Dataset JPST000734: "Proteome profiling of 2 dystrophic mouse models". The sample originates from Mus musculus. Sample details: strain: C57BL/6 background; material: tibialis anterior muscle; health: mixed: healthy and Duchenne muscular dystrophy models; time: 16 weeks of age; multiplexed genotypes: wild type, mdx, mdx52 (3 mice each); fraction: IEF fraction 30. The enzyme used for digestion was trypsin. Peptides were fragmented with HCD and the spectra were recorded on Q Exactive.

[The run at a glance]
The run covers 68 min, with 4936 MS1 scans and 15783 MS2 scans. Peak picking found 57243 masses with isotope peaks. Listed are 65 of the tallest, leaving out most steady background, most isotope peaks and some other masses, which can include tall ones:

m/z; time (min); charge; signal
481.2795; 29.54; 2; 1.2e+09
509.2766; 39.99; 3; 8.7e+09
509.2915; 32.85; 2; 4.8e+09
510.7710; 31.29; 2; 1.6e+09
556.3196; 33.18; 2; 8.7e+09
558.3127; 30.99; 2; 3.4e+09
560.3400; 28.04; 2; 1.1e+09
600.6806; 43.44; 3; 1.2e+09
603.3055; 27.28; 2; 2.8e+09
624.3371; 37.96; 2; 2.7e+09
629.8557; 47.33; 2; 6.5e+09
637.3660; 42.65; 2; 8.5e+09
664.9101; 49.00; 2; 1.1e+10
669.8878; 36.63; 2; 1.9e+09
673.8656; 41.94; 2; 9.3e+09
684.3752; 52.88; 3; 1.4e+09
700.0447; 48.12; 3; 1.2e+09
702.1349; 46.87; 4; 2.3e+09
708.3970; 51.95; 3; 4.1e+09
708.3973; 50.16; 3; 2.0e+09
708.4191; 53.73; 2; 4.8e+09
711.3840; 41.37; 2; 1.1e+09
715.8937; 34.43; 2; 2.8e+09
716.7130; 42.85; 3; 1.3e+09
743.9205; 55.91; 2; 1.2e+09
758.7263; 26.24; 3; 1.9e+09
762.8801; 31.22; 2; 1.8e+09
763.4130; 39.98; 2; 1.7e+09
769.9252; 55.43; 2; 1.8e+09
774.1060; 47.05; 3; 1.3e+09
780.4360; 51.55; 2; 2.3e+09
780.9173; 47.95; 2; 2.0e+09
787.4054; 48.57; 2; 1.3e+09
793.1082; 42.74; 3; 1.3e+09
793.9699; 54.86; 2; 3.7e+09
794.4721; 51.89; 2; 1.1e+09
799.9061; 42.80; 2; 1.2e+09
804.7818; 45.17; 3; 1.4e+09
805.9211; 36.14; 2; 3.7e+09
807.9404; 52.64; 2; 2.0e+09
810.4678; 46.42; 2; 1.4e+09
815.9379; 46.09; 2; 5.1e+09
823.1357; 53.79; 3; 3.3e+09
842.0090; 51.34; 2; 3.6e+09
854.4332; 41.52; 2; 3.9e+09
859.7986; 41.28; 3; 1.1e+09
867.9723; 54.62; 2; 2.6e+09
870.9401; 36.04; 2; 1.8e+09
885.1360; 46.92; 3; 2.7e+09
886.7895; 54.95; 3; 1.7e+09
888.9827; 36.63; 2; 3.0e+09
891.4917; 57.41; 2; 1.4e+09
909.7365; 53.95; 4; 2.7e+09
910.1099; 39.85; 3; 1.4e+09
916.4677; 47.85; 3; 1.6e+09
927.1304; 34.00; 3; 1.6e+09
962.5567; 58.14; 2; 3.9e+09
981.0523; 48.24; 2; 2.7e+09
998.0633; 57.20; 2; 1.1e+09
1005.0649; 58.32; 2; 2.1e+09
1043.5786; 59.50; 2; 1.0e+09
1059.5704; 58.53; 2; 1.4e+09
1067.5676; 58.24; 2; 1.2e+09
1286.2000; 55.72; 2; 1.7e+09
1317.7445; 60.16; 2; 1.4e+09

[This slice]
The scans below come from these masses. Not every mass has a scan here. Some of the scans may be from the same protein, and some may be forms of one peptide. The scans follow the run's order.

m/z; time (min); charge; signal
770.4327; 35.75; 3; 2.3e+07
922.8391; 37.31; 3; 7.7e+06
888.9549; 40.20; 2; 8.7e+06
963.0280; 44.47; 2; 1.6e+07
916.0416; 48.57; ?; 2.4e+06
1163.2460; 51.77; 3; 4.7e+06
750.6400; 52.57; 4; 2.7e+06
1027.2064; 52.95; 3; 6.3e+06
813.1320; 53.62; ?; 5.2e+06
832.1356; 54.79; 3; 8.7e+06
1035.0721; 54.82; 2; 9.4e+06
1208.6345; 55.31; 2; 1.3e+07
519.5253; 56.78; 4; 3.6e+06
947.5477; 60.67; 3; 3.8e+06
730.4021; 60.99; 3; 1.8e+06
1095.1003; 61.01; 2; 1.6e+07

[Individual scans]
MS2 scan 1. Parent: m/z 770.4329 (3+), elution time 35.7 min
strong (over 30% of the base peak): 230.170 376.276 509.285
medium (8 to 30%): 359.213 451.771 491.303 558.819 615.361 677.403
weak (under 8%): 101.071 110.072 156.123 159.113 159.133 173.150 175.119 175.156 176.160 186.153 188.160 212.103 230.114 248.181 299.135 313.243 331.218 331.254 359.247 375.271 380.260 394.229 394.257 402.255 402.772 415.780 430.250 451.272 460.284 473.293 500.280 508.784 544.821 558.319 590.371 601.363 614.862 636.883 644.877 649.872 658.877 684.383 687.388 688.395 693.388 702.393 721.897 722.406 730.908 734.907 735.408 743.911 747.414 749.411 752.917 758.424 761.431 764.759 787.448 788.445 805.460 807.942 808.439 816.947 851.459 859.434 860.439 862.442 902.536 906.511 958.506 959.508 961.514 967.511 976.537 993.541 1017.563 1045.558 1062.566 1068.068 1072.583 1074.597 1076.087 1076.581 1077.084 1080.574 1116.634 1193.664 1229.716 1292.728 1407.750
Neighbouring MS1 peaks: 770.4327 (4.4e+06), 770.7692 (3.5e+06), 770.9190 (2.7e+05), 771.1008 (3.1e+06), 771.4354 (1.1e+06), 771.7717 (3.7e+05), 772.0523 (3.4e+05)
Best match: (+229.16)-EAK(+229.16)DDVISSTQSVDK(+229.16) (prob. 99%)
From: Xin actin-binding repeat-containing protein 2 (Xirp2, Q4U4S6)
Peaks accounted for: 101.071 [imm. Q]; 212.103 [internal TQ-H2O]; 230.114 [internal TQ]; 230.170 [tag ion]; 331.218 [a1]; 359.213 [b1]; 359.247 [y1-NH3]; 376.276 [y1]; 394.229 [y5-H2O++]; 394.257 [b3++]; 402.255 [a2]; 430.250 [b2]; 451.771 [b4++]; 473.293 [y2-H2O]; 491.303 [y2]; 500.280 [b5-H2O++]; 509.285 [b5++]; 558.819 [b6++]; 590.371 [y3]; 615.361 [b7++]; 649.872 [b8-H2O++]; 658.877 [b8++]; 677.403 [y4]; 687.388 [internal K(+229.16)DDV]; 693.388 [b9-H2O++]; 702.393 [b9++]; 743.911 [b10-H2O++]; 752.917 [b10++]; 764.759 [precursor-NH3+++]; 787.448 [y5-H2O]; 805.460 [y5]; 807.942 [b11-H2O++]; 808.439 [b11-NH3++]; 816.947 [b11++]; 851.459 [b12-H2O++]; 902.536 [b4]; 906.511 [y6]; 958.506 [b14-H2O++]; 967.511 [b14++]; 993.541 [y7]; 1017.563 [b5]; 1062.566 [y8-H2O]; 1080.574 [y8]; 1116.634 [b6]; 1193.664 [y9]; 1229.716 [b7]; 1292.728 [y10]; 1407.750 [y11]

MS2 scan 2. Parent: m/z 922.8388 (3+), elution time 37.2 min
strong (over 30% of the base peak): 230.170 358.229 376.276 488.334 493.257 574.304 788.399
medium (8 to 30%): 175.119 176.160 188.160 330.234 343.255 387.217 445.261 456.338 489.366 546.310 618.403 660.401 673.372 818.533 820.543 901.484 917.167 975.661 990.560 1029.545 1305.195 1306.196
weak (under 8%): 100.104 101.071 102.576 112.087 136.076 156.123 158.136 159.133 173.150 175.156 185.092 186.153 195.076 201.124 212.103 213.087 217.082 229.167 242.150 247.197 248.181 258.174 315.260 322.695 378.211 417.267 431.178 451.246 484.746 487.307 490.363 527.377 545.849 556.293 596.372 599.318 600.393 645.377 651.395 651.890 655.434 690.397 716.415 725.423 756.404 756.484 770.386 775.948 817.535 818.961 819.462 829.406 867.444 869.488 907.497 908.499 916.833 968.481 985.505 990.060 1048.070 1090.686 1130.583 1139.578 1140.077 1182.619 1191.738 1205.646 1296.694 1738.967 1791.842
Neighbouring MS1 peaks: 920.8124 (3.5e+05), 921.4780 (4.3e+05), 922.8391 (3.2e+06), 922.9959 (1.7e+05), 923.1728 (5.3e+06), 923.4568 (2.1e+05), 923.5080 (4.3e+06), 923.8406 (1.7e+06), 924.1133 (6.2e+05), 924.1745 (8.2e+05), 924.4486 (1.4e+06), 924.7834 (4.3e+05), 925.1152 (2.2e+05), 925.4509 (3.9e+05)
Best match: (+229.16)-QSEVDIQTSTEQTDK(+229.16)EIK(+229.16) (prob. 99%)
From: Xin actin-binding repeat-containing protein 2 (Xirp2, Q4U4S6)
Peaks accounted for: 101.071 [imm. Q]; 217.082 [internal SE]; 230.170 [tag ion]; 242.150 [internal IQ]; 330.234 [a1]; 358.229 [b1]; 376.276 [y1]; 417.267 [a2]; 431.178 [internal SEVD]; 445.261 [b2]; 487.307 [internal K(+229.16)E]; 488.334 [y4++]; 545.849 [y5++]; 546.310 [a3]; 556.293 [b3-H2O]; 574.304 [b3]; 596.372 [y6++]; 600.393 [y3-H2O]; 618.403 [y3]; 645.377 [a4]; 651.395 [y7-H2O++]; 651.890 [y7-NH3++]; 660.401 [y7++]; 673.372 [b4]; 716.415 [y8-NH3++]; 770.386 [b5-H2O]; 788.399 [b5]; 818.961 [y10++]; 869.488 [y11++]; 901.484 [b6]; 916.833 [precursor-H2O+++]; 917.167 [precursor-NH3+++]; 975.661 [y4]; 990.060 [y13++]; 990.560 [y13++ isotope]; 1029.545 [b7]; 1090.686 [y5]; 1130.583 [b8]; 1139.578 [b16++]; 1140.077 [b16++ isotope]; 1191.738 [y6]; 1791.842 [b14]

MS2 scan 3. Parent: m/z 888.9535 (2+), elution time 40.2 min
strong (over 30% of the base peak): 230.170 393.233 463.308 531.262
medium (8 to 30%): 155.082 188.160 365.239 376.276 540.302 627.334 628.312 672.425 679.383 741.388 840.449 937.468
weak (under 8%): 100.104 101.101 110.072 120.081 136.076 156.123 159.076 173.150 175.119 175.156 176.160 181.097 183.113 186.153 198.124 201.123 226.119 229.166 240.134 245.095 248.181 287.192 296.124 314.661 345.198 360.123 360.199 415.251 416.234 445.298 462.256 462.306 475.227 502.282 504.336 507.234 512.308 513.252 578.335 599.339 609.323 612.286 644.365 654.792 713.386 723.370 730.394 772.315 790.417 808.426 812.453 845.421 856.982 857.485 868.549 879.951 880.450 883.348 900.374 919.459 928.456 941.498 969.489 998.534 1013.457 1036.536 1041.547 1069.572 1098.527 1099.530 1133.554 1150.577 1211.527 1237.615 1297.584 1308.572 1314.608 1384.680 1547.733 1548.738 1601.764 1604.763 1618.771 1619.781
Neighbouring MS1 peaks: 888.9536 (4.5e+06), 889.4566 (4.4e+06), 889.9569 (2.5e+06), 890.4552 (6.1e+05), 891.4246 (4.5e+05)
Best match: (+229.16)-YFSNVEETDSK(+229.16) (prob. 99%)
From: Xin actin-binding repeat-containing protein 2 (Xirp2, Q4U4S6)
Peaks accounted for: 120.081 [imm. F]; 136.076 [imm. Y]; 230.170 [tag ion]; 365.239 [a1]; 376.276 [y1]; 393.233 [b1]; 445.298 [y2-H2O]; 463.308 [y2]; 512.308 [a2]; 540.302 [b2]; 578.335 [y3]; 599.339 [a3]; 609.323 [b3-H2O]; 627.334 [b3]; 679.383 [y4]; 723.370 [b4-H2O]; 790.417 [y5-H2O]; 808.426 [y5]; 812.453 [a5]; 840.449 [b5]; 879.951 [precursor-H2O++]; 880.450 [precursor-NH3++]; 919.459 [y6-H2O]; 937.468 [y6]; 941.498 [a6]; 969.489 [b6]; 1036.536 [y7]; 1098.527 [b7]; 1099.530 [b7 isotope]; 1133.554 [y8-NH3]; 1150.577 [y8]; 1237.615 [y9]; 1297.584 [b9-NH3]; 1314.608 [b9]; 1384.680 [y10]

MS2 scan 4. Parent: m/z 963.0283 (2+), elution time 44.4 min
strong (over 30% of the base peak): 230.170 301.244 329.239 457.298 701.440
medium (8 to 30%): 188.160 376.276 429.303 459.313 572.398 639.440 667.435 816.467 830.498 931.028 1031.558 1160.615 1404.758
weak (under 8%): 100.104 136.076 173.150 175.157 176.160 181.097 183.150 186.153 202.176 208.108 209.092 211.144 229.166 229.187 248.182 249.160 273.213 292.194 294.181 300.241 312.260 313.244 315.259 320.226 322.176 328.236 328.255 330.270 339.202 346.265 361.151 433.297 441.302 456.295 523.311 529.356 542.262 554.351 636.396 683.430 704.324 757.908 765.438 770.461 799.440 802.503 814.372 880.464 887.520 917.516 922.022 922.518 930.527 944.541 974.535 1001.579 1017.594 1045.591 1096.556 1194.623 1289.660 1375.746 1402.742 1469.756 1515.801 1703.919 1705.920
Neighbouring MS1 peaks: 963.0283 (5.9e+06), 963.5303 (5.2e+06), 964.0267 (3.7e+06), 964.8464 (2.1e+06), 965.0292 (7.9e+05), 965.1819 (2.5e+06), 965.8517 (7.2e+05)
Best match: (+229.16)-VQPIYGGTN(+0.98)EIM(+15.99)K(+229.16) (prob. 99%)
From: Long-chain specific acyl-CoA dehydrogenase, mitochondrial (Acadl, P51174)
Peaks accounted for: 136.076 [imm. Y]; 183.150 [internal PI-CO]; 211.144 [internal PI]; 230.170 [tag ion]; 301.244 [a1]; 329.239 [b1]; 339.202 [internal QPI]; 376.276 [y1]; 429.303 [a2]; 457.298 [b2]; 459.313 [y2-CH4SO]; 523.311 [y2]; 554.351 [b3]; 572.398 [y3-CH4SO]; 636.396 [y3]; 639.440 [a4]; 667.435 [b4]; 701.440 [y4-CH4SO]; 765.438 [y4]; 802.503 [a5]; 816.467 [y5-CH4SO]; 830.498 [b5]; 880.464 [y5]; 887.520 [b6]; 917.516 [y6-CH4SO]; 931.028 [precursor-CH4SO++]; 944.541 [b7]; 974.535 [y7-CH4SO]; 1017.594 [a8]; 1031.558 [y8-CH4SO]; 1045.591 [b8]; 1160.615 [b9]; 1194.623 [y9-CH4SO]; 1289.660 [b10]; 1402.742 [b11]; 1404.758 [y11-CH4SO]

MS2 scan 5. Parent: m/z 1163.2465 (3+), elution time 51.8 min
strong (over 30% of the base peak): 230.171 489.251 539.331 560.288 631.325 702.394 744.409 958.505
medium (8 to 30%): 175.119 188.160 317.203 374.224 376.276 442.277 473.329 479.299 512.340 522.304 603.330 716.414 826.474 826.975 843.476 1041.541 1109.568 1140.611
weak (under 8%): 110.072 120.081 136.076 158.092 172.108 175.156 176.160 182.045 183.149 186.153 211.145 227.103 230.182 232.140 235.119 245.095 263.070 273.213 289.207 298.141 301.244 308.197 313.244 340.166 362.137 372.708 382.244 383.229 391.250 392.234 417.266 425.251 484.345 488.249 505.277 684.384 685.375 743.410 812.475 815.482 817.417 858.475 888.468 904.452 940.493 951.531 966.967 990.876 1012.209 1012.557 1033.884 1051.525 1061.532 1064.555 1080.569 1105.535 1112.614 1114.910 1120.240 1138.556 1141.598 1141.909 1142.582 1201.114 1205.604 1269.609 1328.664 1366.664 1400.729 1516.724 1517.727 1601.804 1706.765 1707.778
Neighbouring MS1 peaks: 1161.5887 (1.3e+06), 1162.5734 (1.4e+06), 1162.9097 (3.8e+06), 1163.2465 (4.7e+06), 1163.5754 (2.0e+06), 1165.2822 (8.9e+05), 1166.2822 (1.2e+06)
Best match: not identified

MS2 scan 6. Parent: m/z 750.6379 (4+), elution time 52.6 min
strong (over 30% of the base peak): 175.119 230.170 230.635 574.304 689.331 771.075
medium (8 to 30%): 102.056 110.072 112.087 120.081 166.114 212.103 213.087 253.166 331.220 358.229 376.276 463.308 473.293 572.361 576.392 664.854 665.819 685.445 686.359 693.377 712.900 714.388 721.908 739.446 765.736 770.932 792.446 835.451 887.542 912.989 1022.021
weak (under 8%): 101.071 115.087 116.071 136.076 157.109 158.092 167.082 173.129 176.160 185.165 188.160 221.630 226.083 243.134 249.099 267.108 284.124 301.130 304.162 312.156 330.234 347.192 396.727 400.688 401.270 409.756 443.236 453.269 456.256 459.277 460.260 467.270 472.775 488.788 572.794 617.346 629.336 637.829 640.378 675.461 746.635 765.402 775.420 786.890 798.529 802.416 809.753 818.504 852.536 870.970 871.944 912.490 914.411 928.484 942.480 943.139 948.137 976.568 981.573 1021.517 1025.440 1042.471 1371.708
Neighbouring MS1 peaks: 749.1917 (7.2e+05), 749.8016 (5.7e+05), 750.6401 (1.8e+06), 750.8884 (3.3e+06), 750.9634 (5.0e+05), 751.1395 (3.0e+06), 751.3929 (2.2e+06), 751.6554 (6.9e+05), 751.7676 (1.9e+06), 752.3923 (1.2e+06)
Best match: (+229.16)-QTDDLRGEIAVLEATVQNNQDERR (prob. 99%)
From: Early endosome antigen 1 (Eea1, Q8BL66)
Peaks accounted for: 101.071 [imm. Q]; 102.056 [imm. E]; 112.087 [imm. R-NH3]; 157.109 [y1-H2O]; 158.092 [y1-NH3]; 166.114 [y2++]; 175.119 [y1]; 221.630 [y3-H2O++]; 230.170 [tag ion]; 230.635 [y3++]; 243.134 [internal EI]; 330.234 [a1]; 331.220 [y2]; 358.229 [b1]; 400.688 [y6-NH3++]; 443.236 [y3-NH3]; 456.256 [internal LRGE]; 459.277 [b2]; 460.260 [y3]; 572.794 [b8++]; 574.304 [b3]; 629.336 [b9++]; 664.854 [b10++]; 689.331 [b4]; 714.388 [b11++]; 770.932 [b12++]; 771.075 [y20+++]; 786.890 [y13++]; 802.416 [b5]; 835.451 [b13++]; 870.970 [b14++]; 871.944 [y15++]; 912.490 [b15-H2O++]; 912.989 [b15-NH3++]; 914.411 [y7-NH3]; 928.484 [y16++]; 942.480 [b23+++]; 1021.517 [y18++]; 1022.021 [y18++ isotope]; 1042.471 [y8-NH3]

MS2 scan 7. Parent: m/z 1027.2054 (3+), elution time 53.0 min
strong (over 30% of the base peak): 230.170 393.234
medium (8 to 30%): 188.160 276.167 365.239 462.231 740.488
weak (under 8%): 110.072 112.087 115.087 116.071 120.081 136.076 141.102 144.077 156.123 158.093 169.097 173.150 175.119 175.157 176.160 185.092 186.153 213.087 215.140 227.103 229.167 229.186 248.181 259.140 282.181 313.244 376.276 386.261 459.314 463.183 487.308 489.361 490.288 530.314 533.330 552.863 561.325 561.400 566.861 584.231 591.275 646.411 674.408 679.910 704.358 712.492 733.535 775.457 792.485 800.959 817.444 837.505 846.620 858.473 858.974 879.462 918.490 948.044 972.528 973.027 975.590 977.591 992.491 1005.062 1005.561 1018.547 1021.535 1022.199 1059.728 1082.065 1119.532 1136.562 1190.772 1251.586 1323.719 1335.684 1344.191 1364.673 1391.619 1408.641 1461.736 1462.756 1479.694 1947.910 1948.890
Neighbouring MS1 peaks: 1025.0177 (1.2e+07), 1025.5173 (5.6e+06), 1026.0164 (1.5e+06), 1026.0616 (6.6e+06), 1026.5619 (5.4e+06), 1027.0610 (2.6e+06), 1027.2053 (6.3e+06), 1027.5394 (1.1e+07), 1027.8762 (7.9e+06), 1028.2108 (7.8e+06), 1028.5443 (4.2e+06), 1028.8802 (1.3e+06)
Best match: (+229.16)-YPALTK(+229.16)PENQDIDW(+31.99)TLLEGETR (prob. 90%)
From: Plastin-3 (Pls3, Q99K51)
Peaks accounted for: 112.087 [imm. R-NH3]; 136.076 [imm. Y]; 141.102 [internal PA-CO]; 158.093 [y1-NH3]; 169.097 [internal PA]; 175.119 [y1]; 215.140 [internal LT]; 227.103 [internal PE]; 230.170 [tag ion]; 259.140 [y2-NH3]; 276.167 [y2]; 282.181 [internal PAL]; 365.239 [a1]; 393.234 [b1]; 459.314 [internal TK(+229.16)]; 462.231 [y4]; 490.288 [b2]; 533.330 [a3]; 561.325 [b3]; 566.861 [b6++]; 584.231 [internal PENQD]; 591.275 [y5]; 646.411 [a4]; 674.408 [b4]; 679.910 [b8++]; 704.358 [y6]; 740.488 [internal PALTK(+229.16)]; 775.457 [b5]; 800.959 [b10++]; 817.444 [y7]; 858.473 [b11++]; 858.974 [b11++ isotope]; 918.490 [y8]; 972.528 [b13++]; 973.027 [b13++ isotope]; 1021.535 [precursor-NH3+++]; 1119.532 [y9-NH3]; 1136.562 [y9]; 1251.586 [y10]; 1335.684 [y21-NH3++]; 1344.191 [y21++]; 1364.673 [y11]; 1479.694 [y12]; 1947.910 [y16]

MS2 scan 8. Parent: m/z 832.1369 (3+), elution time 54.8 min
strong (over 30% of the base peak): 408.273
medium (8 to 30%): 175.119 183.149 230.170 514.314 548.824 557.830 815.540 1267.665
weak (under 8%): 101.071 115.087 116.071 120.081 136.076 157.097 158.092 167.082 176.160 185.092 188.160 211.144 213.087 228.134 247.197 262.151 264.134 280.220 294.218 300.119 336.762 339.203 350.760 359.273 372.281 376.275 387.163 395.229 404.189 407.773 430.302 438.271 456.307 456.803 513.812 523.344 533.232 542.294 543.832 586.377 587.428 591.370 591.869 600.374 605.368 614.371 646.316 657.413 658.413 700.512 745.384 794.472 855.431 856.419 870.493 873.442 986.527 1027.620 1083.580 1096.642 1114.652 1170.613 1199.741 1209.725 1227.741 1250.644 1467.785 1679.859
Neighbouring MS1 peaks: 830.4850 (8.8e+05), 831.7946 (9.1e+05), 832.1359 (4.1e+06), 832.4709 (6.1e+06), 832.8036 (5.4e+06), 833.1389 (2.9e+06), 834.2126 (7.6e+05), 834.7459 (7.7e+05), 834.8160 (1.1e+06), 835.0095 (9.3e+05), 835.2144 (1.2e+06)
Best match: (+229.16)-K(+229.16)LDPDSIPSPIQVIENDR (prob. 99%)
From: SEC24 homolog D, COPII coat complex component (Sec24d, Q6NXL1)
Peaks accounted for: 101.071 [imm. Q]; 157.097 [internal PS-CO]; 158.092 [y1-NH3]; 167.082 [internal PS-H2O]; 175.119 [y1]; 183.149 [internal IP-CO]; 185.092 [internal PS]; 211.144 [internal IP]; 213.087 [internal DP]; 228.134 [internal QV]; 230.170 [tag ion]; 294.218 [b1++]; 300.119 [internal PDS]; 339.203 [internal PIQ]; 350.760 [b2++]; 387.163 [y3-NH3]; 395.229 [internal IPSP]; 404.189 [y3]; 408.273 [b3++]; 438.271 [internal PIQV]; 456.803 [b4++]; 514.314 [b5++]; 533.232 [y4]; 542.294 [y9++]; 548.824 [b6-H2O++]; 557.830 [b6++]; 587.428 [b1]; 605.368 [b7-H2O++]; 614.371 [b7++]; 646.316 [y5]; 700.512 [b2]; 745.384 [y6]; 815.540 [b3]; 855.431 [y7-H2O]; 856.419 [y7-NH3]; 873.442 [y7]; 986.527 [y8]; 1027.620 [b5]; 1083.580 [y9]; 1096.642 [b6-H2O]; 1114.652 [b6]; 1170.613 [y10]; 1199.741 [a7]; 1209.725 [b7-H2O]; 1227.741 [b7]; 1250.644 [y11-NH3]; 1267.665 [y11]; 1467.785 [y13]; 1679.859 [y15]

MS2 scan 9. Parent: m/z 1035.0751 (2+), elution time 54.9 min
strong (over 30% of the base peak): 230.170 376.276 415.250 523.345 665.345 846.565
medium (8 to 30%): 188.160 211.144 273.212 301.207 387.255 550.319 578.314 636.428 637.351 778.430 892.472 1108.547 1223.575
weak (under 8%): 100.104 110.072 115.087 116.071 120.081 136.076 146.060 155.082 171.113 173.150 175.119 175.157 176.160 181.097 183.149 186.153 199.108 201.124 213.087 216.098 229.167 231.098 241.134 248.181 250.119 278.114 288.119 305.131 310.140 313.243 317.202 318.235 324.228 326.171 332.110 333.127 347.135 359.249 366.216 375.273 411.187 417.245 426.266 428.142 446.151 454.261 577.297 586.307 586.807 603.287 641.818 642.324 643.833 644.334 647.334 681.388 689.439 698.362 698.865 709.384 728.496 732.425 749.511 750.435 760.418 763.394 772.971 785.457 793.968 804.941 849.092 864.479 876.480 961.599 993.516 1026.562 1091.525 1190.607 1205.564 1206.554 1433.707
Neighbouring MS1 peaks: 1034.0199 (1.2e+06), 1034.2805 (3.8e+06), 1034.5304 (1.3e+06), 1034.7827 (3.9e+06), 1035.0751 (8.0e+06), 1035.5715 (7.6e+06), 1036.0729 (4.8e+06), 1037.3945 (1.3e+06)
Best match: (+229.16)-ANYSLNTDDPLIFK(+229.16) (prob. 99%)
From: Adenosine deaminase (Ada, P03958)
Peaks accounted for: 120.081 [imm. F]; 136.076 [imm. Y]; 183.149 [internal PL-CO]; 201.124 [internal SL]; 211.144 [internal PL]; 213.087 [internal DP]; 216.098 [internal NT]; 230.170 [tag ion]; 250.119 [internal NY-CO]; 273.212 [a1]; 278.114 [internal NY]; 301.207 [b1]; 324.228 [internal PLI]; 326.171 [internal DPL]; 332.110 [internal TDD]; 359.249 [y1-NH3]; 376.276 [y1]; 387.255 [a2]; 415.250 [b2]; 446.151 [internal NTDD]; 523.345 [y2]; 550.319 [a3]; 578.314 [b3]; 636.428 [y3]; 637.351 [y9-H2O++]; 647.334 [b4-H2O]; 665.345 [b4]; 749.511 [y4]; 750.435 [a5]; 760.418 [b5-H2O]; 778.430 [b5]; 846.565 [y5]; 864.479 [a6]; 892.472 [b6]; 961.599 [y6]; 993.516 [b7]; 1026.562 [precursor-NH3++]; 1091.525 [b8-NH3]; 1108.547 [b8]; 1205.564 [b9-H2O]; 1206.554 [b9-NH3]; 1223.575 [b9]; 1433.707 [b11]

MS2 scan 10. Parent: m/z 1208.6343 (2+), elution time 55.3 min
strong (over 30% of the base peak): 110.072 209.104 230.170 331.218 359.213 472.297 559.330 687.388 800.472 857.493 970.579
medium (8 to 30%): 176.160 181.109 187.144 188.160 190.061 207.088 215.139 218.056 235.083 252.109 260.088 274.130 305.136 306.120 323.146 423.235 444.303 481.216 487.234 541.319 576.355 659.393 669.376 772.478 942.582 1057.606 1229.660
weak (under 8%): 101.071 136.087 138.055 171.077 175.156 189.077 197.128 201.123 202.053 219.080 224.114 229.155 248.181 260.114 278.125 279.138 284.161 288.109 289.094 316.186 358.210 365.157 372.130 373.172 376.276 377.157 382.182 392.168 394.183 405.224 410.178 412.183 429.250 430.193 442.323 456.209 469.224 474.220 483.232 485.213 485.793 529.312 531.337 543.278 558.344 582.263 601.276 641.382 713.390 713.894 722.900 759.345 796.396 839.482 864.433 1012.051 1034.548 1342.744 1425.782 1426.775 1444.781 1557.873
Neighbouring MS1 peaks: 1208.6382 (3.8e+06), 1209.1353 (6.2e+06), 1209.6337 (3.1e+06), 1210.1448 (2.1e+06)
Best match: (+229.16)-EISQLGISGDITLTSANHAM(+15.99)I (prob. 99%)
From: Galectin-3 (Lgals3, P16110)
Peaks accounted for: 101.071 [imm. Q]; 110.072 [imm. H]; 181.109 [internal HA-CO]; 201.123 [internal IS]; 209.104 [internal HA]; 215.139 [y2-CH4SO]; 219.080 [internal AM(+15.99)]; 224.114 [internal NH-CO]; 230.170 [tag ion]; 252.109 [internal NH]; 260.088 [internal SGD]; 279.138 [y2]; 316.186 [internal TLT]; 323.146 [internal ANH]; 331.218 [a1]; 359.213 [b1]; 373.172 [internal ISGD]; 394.183 [internal ANHA]; 410.178 [internal SANH]; 423.235 [y4-CH4SO]; 444.303 [a2]; 469.224 [y4-H2O]; 472.297 [b2]; 487.234 [y4]; 531.337 [a3]; 541.319 [b3-H2O]; 559.330 [b3]; 601.276 [y5]; 659.393 [a4]; 669.376 [b4-H2O]; 687.388 [b4]; 759.345 [y7]; 772.478 [a5]; 796.396 [y8-CH4SO]; 800.472 [b5]; 839.482 [b6-H2O]; 857.493 [b6]; 942.582 [a7]; 970.579 [b7]; 1057.606 [b8]; 1229.660 [b10]; 1342.744 [b11]; 1425.782 [b12-H2O]; 1426.775 [b12-NH3]

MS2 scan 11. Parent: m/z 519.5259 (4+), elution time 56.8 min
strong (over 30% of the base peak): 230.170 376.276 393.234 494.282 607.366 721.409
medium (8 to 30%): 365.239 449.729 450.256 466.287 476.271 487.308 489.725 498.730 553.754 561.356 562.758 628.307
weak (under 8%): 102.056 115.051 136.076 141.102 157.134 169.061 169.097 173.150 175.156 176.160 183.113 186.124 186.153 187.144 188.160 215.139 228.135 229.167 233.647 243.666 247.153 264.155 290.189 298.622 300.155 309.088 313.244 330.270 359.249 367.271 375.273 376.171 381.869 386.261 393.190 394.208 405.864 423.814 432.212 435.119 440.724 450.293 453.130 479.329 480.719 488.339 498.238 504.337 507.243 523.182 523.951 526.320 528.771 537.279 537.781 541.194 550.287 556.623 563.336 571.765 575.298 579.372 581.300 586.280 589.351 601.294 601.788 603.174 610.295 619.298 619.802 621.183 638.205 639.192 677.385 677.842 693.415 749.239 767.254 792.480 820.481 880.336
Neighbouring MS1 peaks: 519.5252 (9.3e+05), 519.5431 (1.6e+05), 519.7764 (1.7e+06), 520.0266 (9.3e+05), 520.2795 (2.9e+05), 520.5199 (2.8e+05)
Best match: (+229.16)-YTLNVLEDLGEGQK(+229.16) with a potassium ion in place of a proton (+37.956 Da); the site is not settled (prob. 90%)
From: Plastin-3 (Pls3, Q99K51)
Peaks accounted for: 102.056 [imm. E]; 136.076 [imm. Y]; 187.144 [internal TL-CO]; 215.139 [internal TL]; 228.135 [internal LN]; 230.170 [tag ion]; 359.249 [y1-NH3]; 365.239 [a1]; 376.276 [y1]; 393.190 [y5++]; 393.234 [b1]; 440.724 [y6-H2O++]; 449.729 [y6++]; 466.287 [a2]; 476.271 [b2-H2O]; 487.308 [y2-NH3]; 494.282 [b2]; 498.238 [y7-H2O++]; 498.730 [y7-NH3++]; 504.337 [y2]; 507.243 [y7++]; 561.356 [y3]; 562.758 [y8-H2O++]; 571.765 [y8++]; 579.372 [a3]; 589.351 [b3-H2O]; 607.366 [b3]; 619.298 [y9-H2O++]; 619.802 [y9-NH3++]; 628.307 [y9++]; 677.842 [y10++]; 693.415 [a4]; 721.409 [b4]; 792.480 [a5]; 820.481 [b5]

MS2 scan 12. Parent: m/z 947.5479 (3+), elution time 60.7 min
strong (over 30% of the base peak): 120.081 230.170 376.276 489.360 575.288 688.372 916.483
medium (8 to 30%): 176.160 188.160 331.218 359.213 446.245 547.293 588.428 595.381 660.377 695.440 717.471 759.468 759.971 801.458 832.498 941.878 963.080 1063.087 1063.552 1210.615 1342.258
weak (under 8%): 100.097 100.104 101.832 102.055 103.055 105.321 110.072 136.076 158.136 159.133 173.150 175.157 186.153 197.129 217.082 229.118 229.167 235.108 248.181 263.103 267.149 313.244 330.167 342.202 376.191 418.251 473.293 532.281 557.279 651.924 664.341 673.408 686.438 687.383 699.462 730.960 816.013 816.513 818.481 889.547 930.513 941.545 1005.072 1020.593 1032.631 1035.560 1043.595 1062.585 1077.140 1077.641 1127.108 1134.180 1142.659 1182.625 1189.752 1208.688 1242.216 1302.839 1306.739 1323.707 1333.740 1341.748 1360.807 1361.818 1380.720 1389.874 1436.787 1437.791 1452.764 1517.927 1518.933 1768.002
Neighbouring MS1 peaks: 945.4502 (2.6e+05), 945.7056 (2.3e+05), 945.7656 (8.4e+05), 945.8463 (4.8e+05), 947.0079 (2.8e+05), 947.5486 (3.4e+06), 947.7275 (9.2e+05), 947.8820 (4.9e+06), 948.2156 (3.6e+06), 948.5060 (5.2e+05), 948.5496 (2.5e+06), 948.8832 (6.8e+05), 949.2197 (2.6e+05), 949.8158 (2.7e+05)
Best match: (+229.16)-ESEIIDFFLGASLK(+229.16)DEVLK(+229.16) (prob. 99%)
From: Small ribosomal subunit protein uS5 (Rps2, P25444)
Peaks accounted for: 102.055 [imm. E]; 120.081 [imm. F]; 217.082 [internal SE]; 229.118 [internal ID]; 230.170 [tag ion]; 235.108 [internal DF-CO]; 263.103 [internal DF]; 330.167 [internal SEI]; 331.218 [a1]; 342.202 [internal IID]; 359.213 [b1]; 376.276 [y1]; 418.251 [a2]; 446.245 [b2]; 473.293 [internal K(+229.16)D]; 489.360 [y2]; 547.293 [a3]; 557.279 [b3-H2O]; 575.288 [b3]; 588.428 [y3]; 595.381 [y6++]; 651.924 [y7++]; 660.377 [a4]; 673.408 [internal SLK(+229.16)D]; 686.438 [y8-H2O++]; 688.372 [b4]; 695.440 [y8++]; 699.462 [y4-H2O]; 717.471 [y4]; 730.960 [y9++]; 759.468 [y10++]; 759.971 [y10++ isotope]; 801.458 [b5]; 816.013 [y11++]; 816.513 [y11++ isotope]; 832.498 [y5]; 889.547 [y12++]; 916.483 [b6]; 941.545 [precursor-H2O+++]; 941.878 [precursor-NH3+++]; 963.080 [y13++]; 1005.072 [b14++]; 1020.593 [y14++]; 1035.560 [a7]; 1062.585 [b15++]; 1063.087 [b15++ isotope]; 1063.552 [b7]; 1077.140 [y15++]; 1077.641 [y15++ isotope]; 1127.108 [b16++]; 1182.625 [a8]; 1189.752 [y6]; 1210.615 [b8]; 1302.839 [y7]; 1323.707 [b9]; 1380.720 [b10]; 1389.874 [y8]; 1517.927 [y10]; 1518.933 [y10 isotope]

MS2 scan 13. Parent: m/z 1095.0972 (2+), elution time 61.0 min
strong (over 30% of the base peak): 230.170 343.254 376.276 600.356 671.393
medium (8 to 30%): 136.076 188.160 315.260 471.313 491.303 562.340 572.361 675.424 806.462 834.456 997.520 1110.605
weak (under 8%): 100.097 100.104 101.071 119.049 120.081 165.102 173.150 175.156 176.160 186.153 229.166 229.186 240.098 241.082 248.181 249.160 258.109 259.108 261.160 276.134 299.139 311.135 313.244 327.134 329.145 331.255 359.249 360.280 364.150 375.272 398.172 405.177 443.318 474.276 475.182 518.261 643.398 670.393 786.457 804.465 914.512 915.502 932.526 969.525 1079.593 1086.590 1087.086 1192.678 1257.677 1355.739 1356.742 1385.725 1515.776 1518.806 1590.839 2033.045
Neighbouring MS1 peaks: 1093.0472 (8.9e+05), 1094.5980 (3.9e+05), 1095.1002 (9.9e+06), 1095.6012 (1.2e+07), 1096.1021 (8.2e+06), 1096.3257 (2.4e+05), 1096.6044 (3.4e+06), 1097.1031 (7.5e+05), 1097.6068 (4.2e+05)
Best match: (+229.16)-LQEAYYIFQELADK(+229.16) (prob. 99%)
From: Coatomer subunit epsilon (Cope, O89079)
Peaks accounted for: 101.071 [imm. Q]; 120.081 [imm. F]; 136.076 [imm. Y]; 230.170 [tag ion]; 240.098 [internal QE-H2O]; 258.109 [internal QE]; 261.160 [internal IF]; 276.134 [internal FQ]; 299.139 [internal YY-CO]; 311.135 [internal QEA-H2O]; 315.260 [a1]; 327.134 [internal YY]; 329.145 [internal QEA]; 343.254 [b1]; 359.249 [y1-NH3]; 364.150 [internal EAY]; 376.276 [y1]; 398.172 [internal AYY]; 405.177 [internal FQE]; 443.318 [a2]; 471.313 [b2]; 474.276 [y2-NH3]; 491.303 [y2]; 518.261 [internal IFQE]; 562.340 [y3]; 572.361 [a3]; 600.356 [b3]; 643.398 [a4]; 671.393 [b4]; 675.424 [y4]; 786.457 [y5-H2O]; 804.465 [y5]; 806.462 [a5]; 834.456 [b5]; 914.512 [y6-H2O]; 915.502 [y6-NH3]; 932.526 [y6]; 969.525 [a6]; 997.520 [b6]; 1079.593 [y7]; 1086.590 [precursor-NH3++]; 1087.086 [precursor-NH3++ isotope]; 1110.605 [b7]; 1192.678 [y8]; 1257.677 [b8]; 1355.739 [y9]; 1356.742 [y9 isotope]; 1385.725 [b9]; 1518.806 [y10]

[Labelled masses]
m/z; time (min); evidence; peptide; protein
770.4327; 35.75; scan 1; (+229.16)-EAK(+229.16)DDVISSTQSVDK(+229.16); Xirp2
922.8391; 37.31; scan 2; (+229.16)-QSEVDIQTSTEQTDK(+229.16)EIK(+229.16); Xirp2
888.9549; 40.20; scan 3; (+229.16)-YFSNVEETDSK(+229.16); Xirp2
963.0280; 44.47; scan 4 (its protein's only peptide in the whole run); (+229.16)-VQPIYGGTN(+0.98)EIM(+15.99)K(+229.16); Acadl (rests on one peptide)
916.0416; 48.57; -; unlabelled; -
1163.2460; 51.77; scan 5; unlabelled; -
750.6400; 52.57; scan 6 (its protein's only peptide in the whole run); (+229.16)-QTDDLRGEIAVLEATVQNNQDERR; Eea1 (rests on one peptide)
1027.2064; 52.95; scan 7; (+229.16)-YPALTK(+229.16)PENQDIDW(+31.99)TLLEGETR; Pls3
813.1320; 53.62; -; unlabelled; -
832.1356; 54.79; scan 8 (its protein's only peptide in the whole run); (+229.16)-K(+229.16)LDPDSIPSPIQVIENDR; Sec24d (rests on one peptide)
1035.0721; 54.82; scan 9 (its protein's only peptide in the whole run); (+229.16)-ANYSLNTDDPLIFK(+229.16); Ada (rests on one peptide)
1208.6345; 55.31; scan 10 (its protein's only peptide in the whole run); (+229.16)-EISQLGISGDITLTSANHAM(+15.99)I; Lgals3 (rests on one peptide)
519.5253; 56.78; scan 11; (+229.16)-YTLNVLEDLGEGQK(+229.16), carrying a potassium ion in place of a proton (+37.956 Da) at an undetermined site; Pls3
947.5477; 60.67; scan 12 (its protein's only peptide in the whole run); (+229.16)-ESEIIDFFLGASLK(+229.16)DEVLK(+229.16); Rps2 (rests on one peptide)
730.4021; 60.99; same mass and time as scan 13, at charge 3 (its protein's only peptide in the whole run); (+229.16)-LQEAYYIFQELADK(+229.16); Cope (rests on one peptide)
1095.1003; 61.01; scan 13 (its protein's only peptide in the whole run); (+229.16)-LQEAYYIFQELADK(+229.16); Cope (rests on one peptide)

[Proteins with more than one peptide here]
- Scans 1, 2 and 3: 3 peptides of Xin actin-binding repeat-containing protein 2 (Xirp2, Q4U4S6). These scans cover residues 841-851, 1875-1889 and 2475-2492 of its 3784 residues.
- Scans 7 and 11: 2 peptides of Plastin-3 (Pls3, Q99K51). These scans cover residues 377-398 and 505-518 of its 630 residues.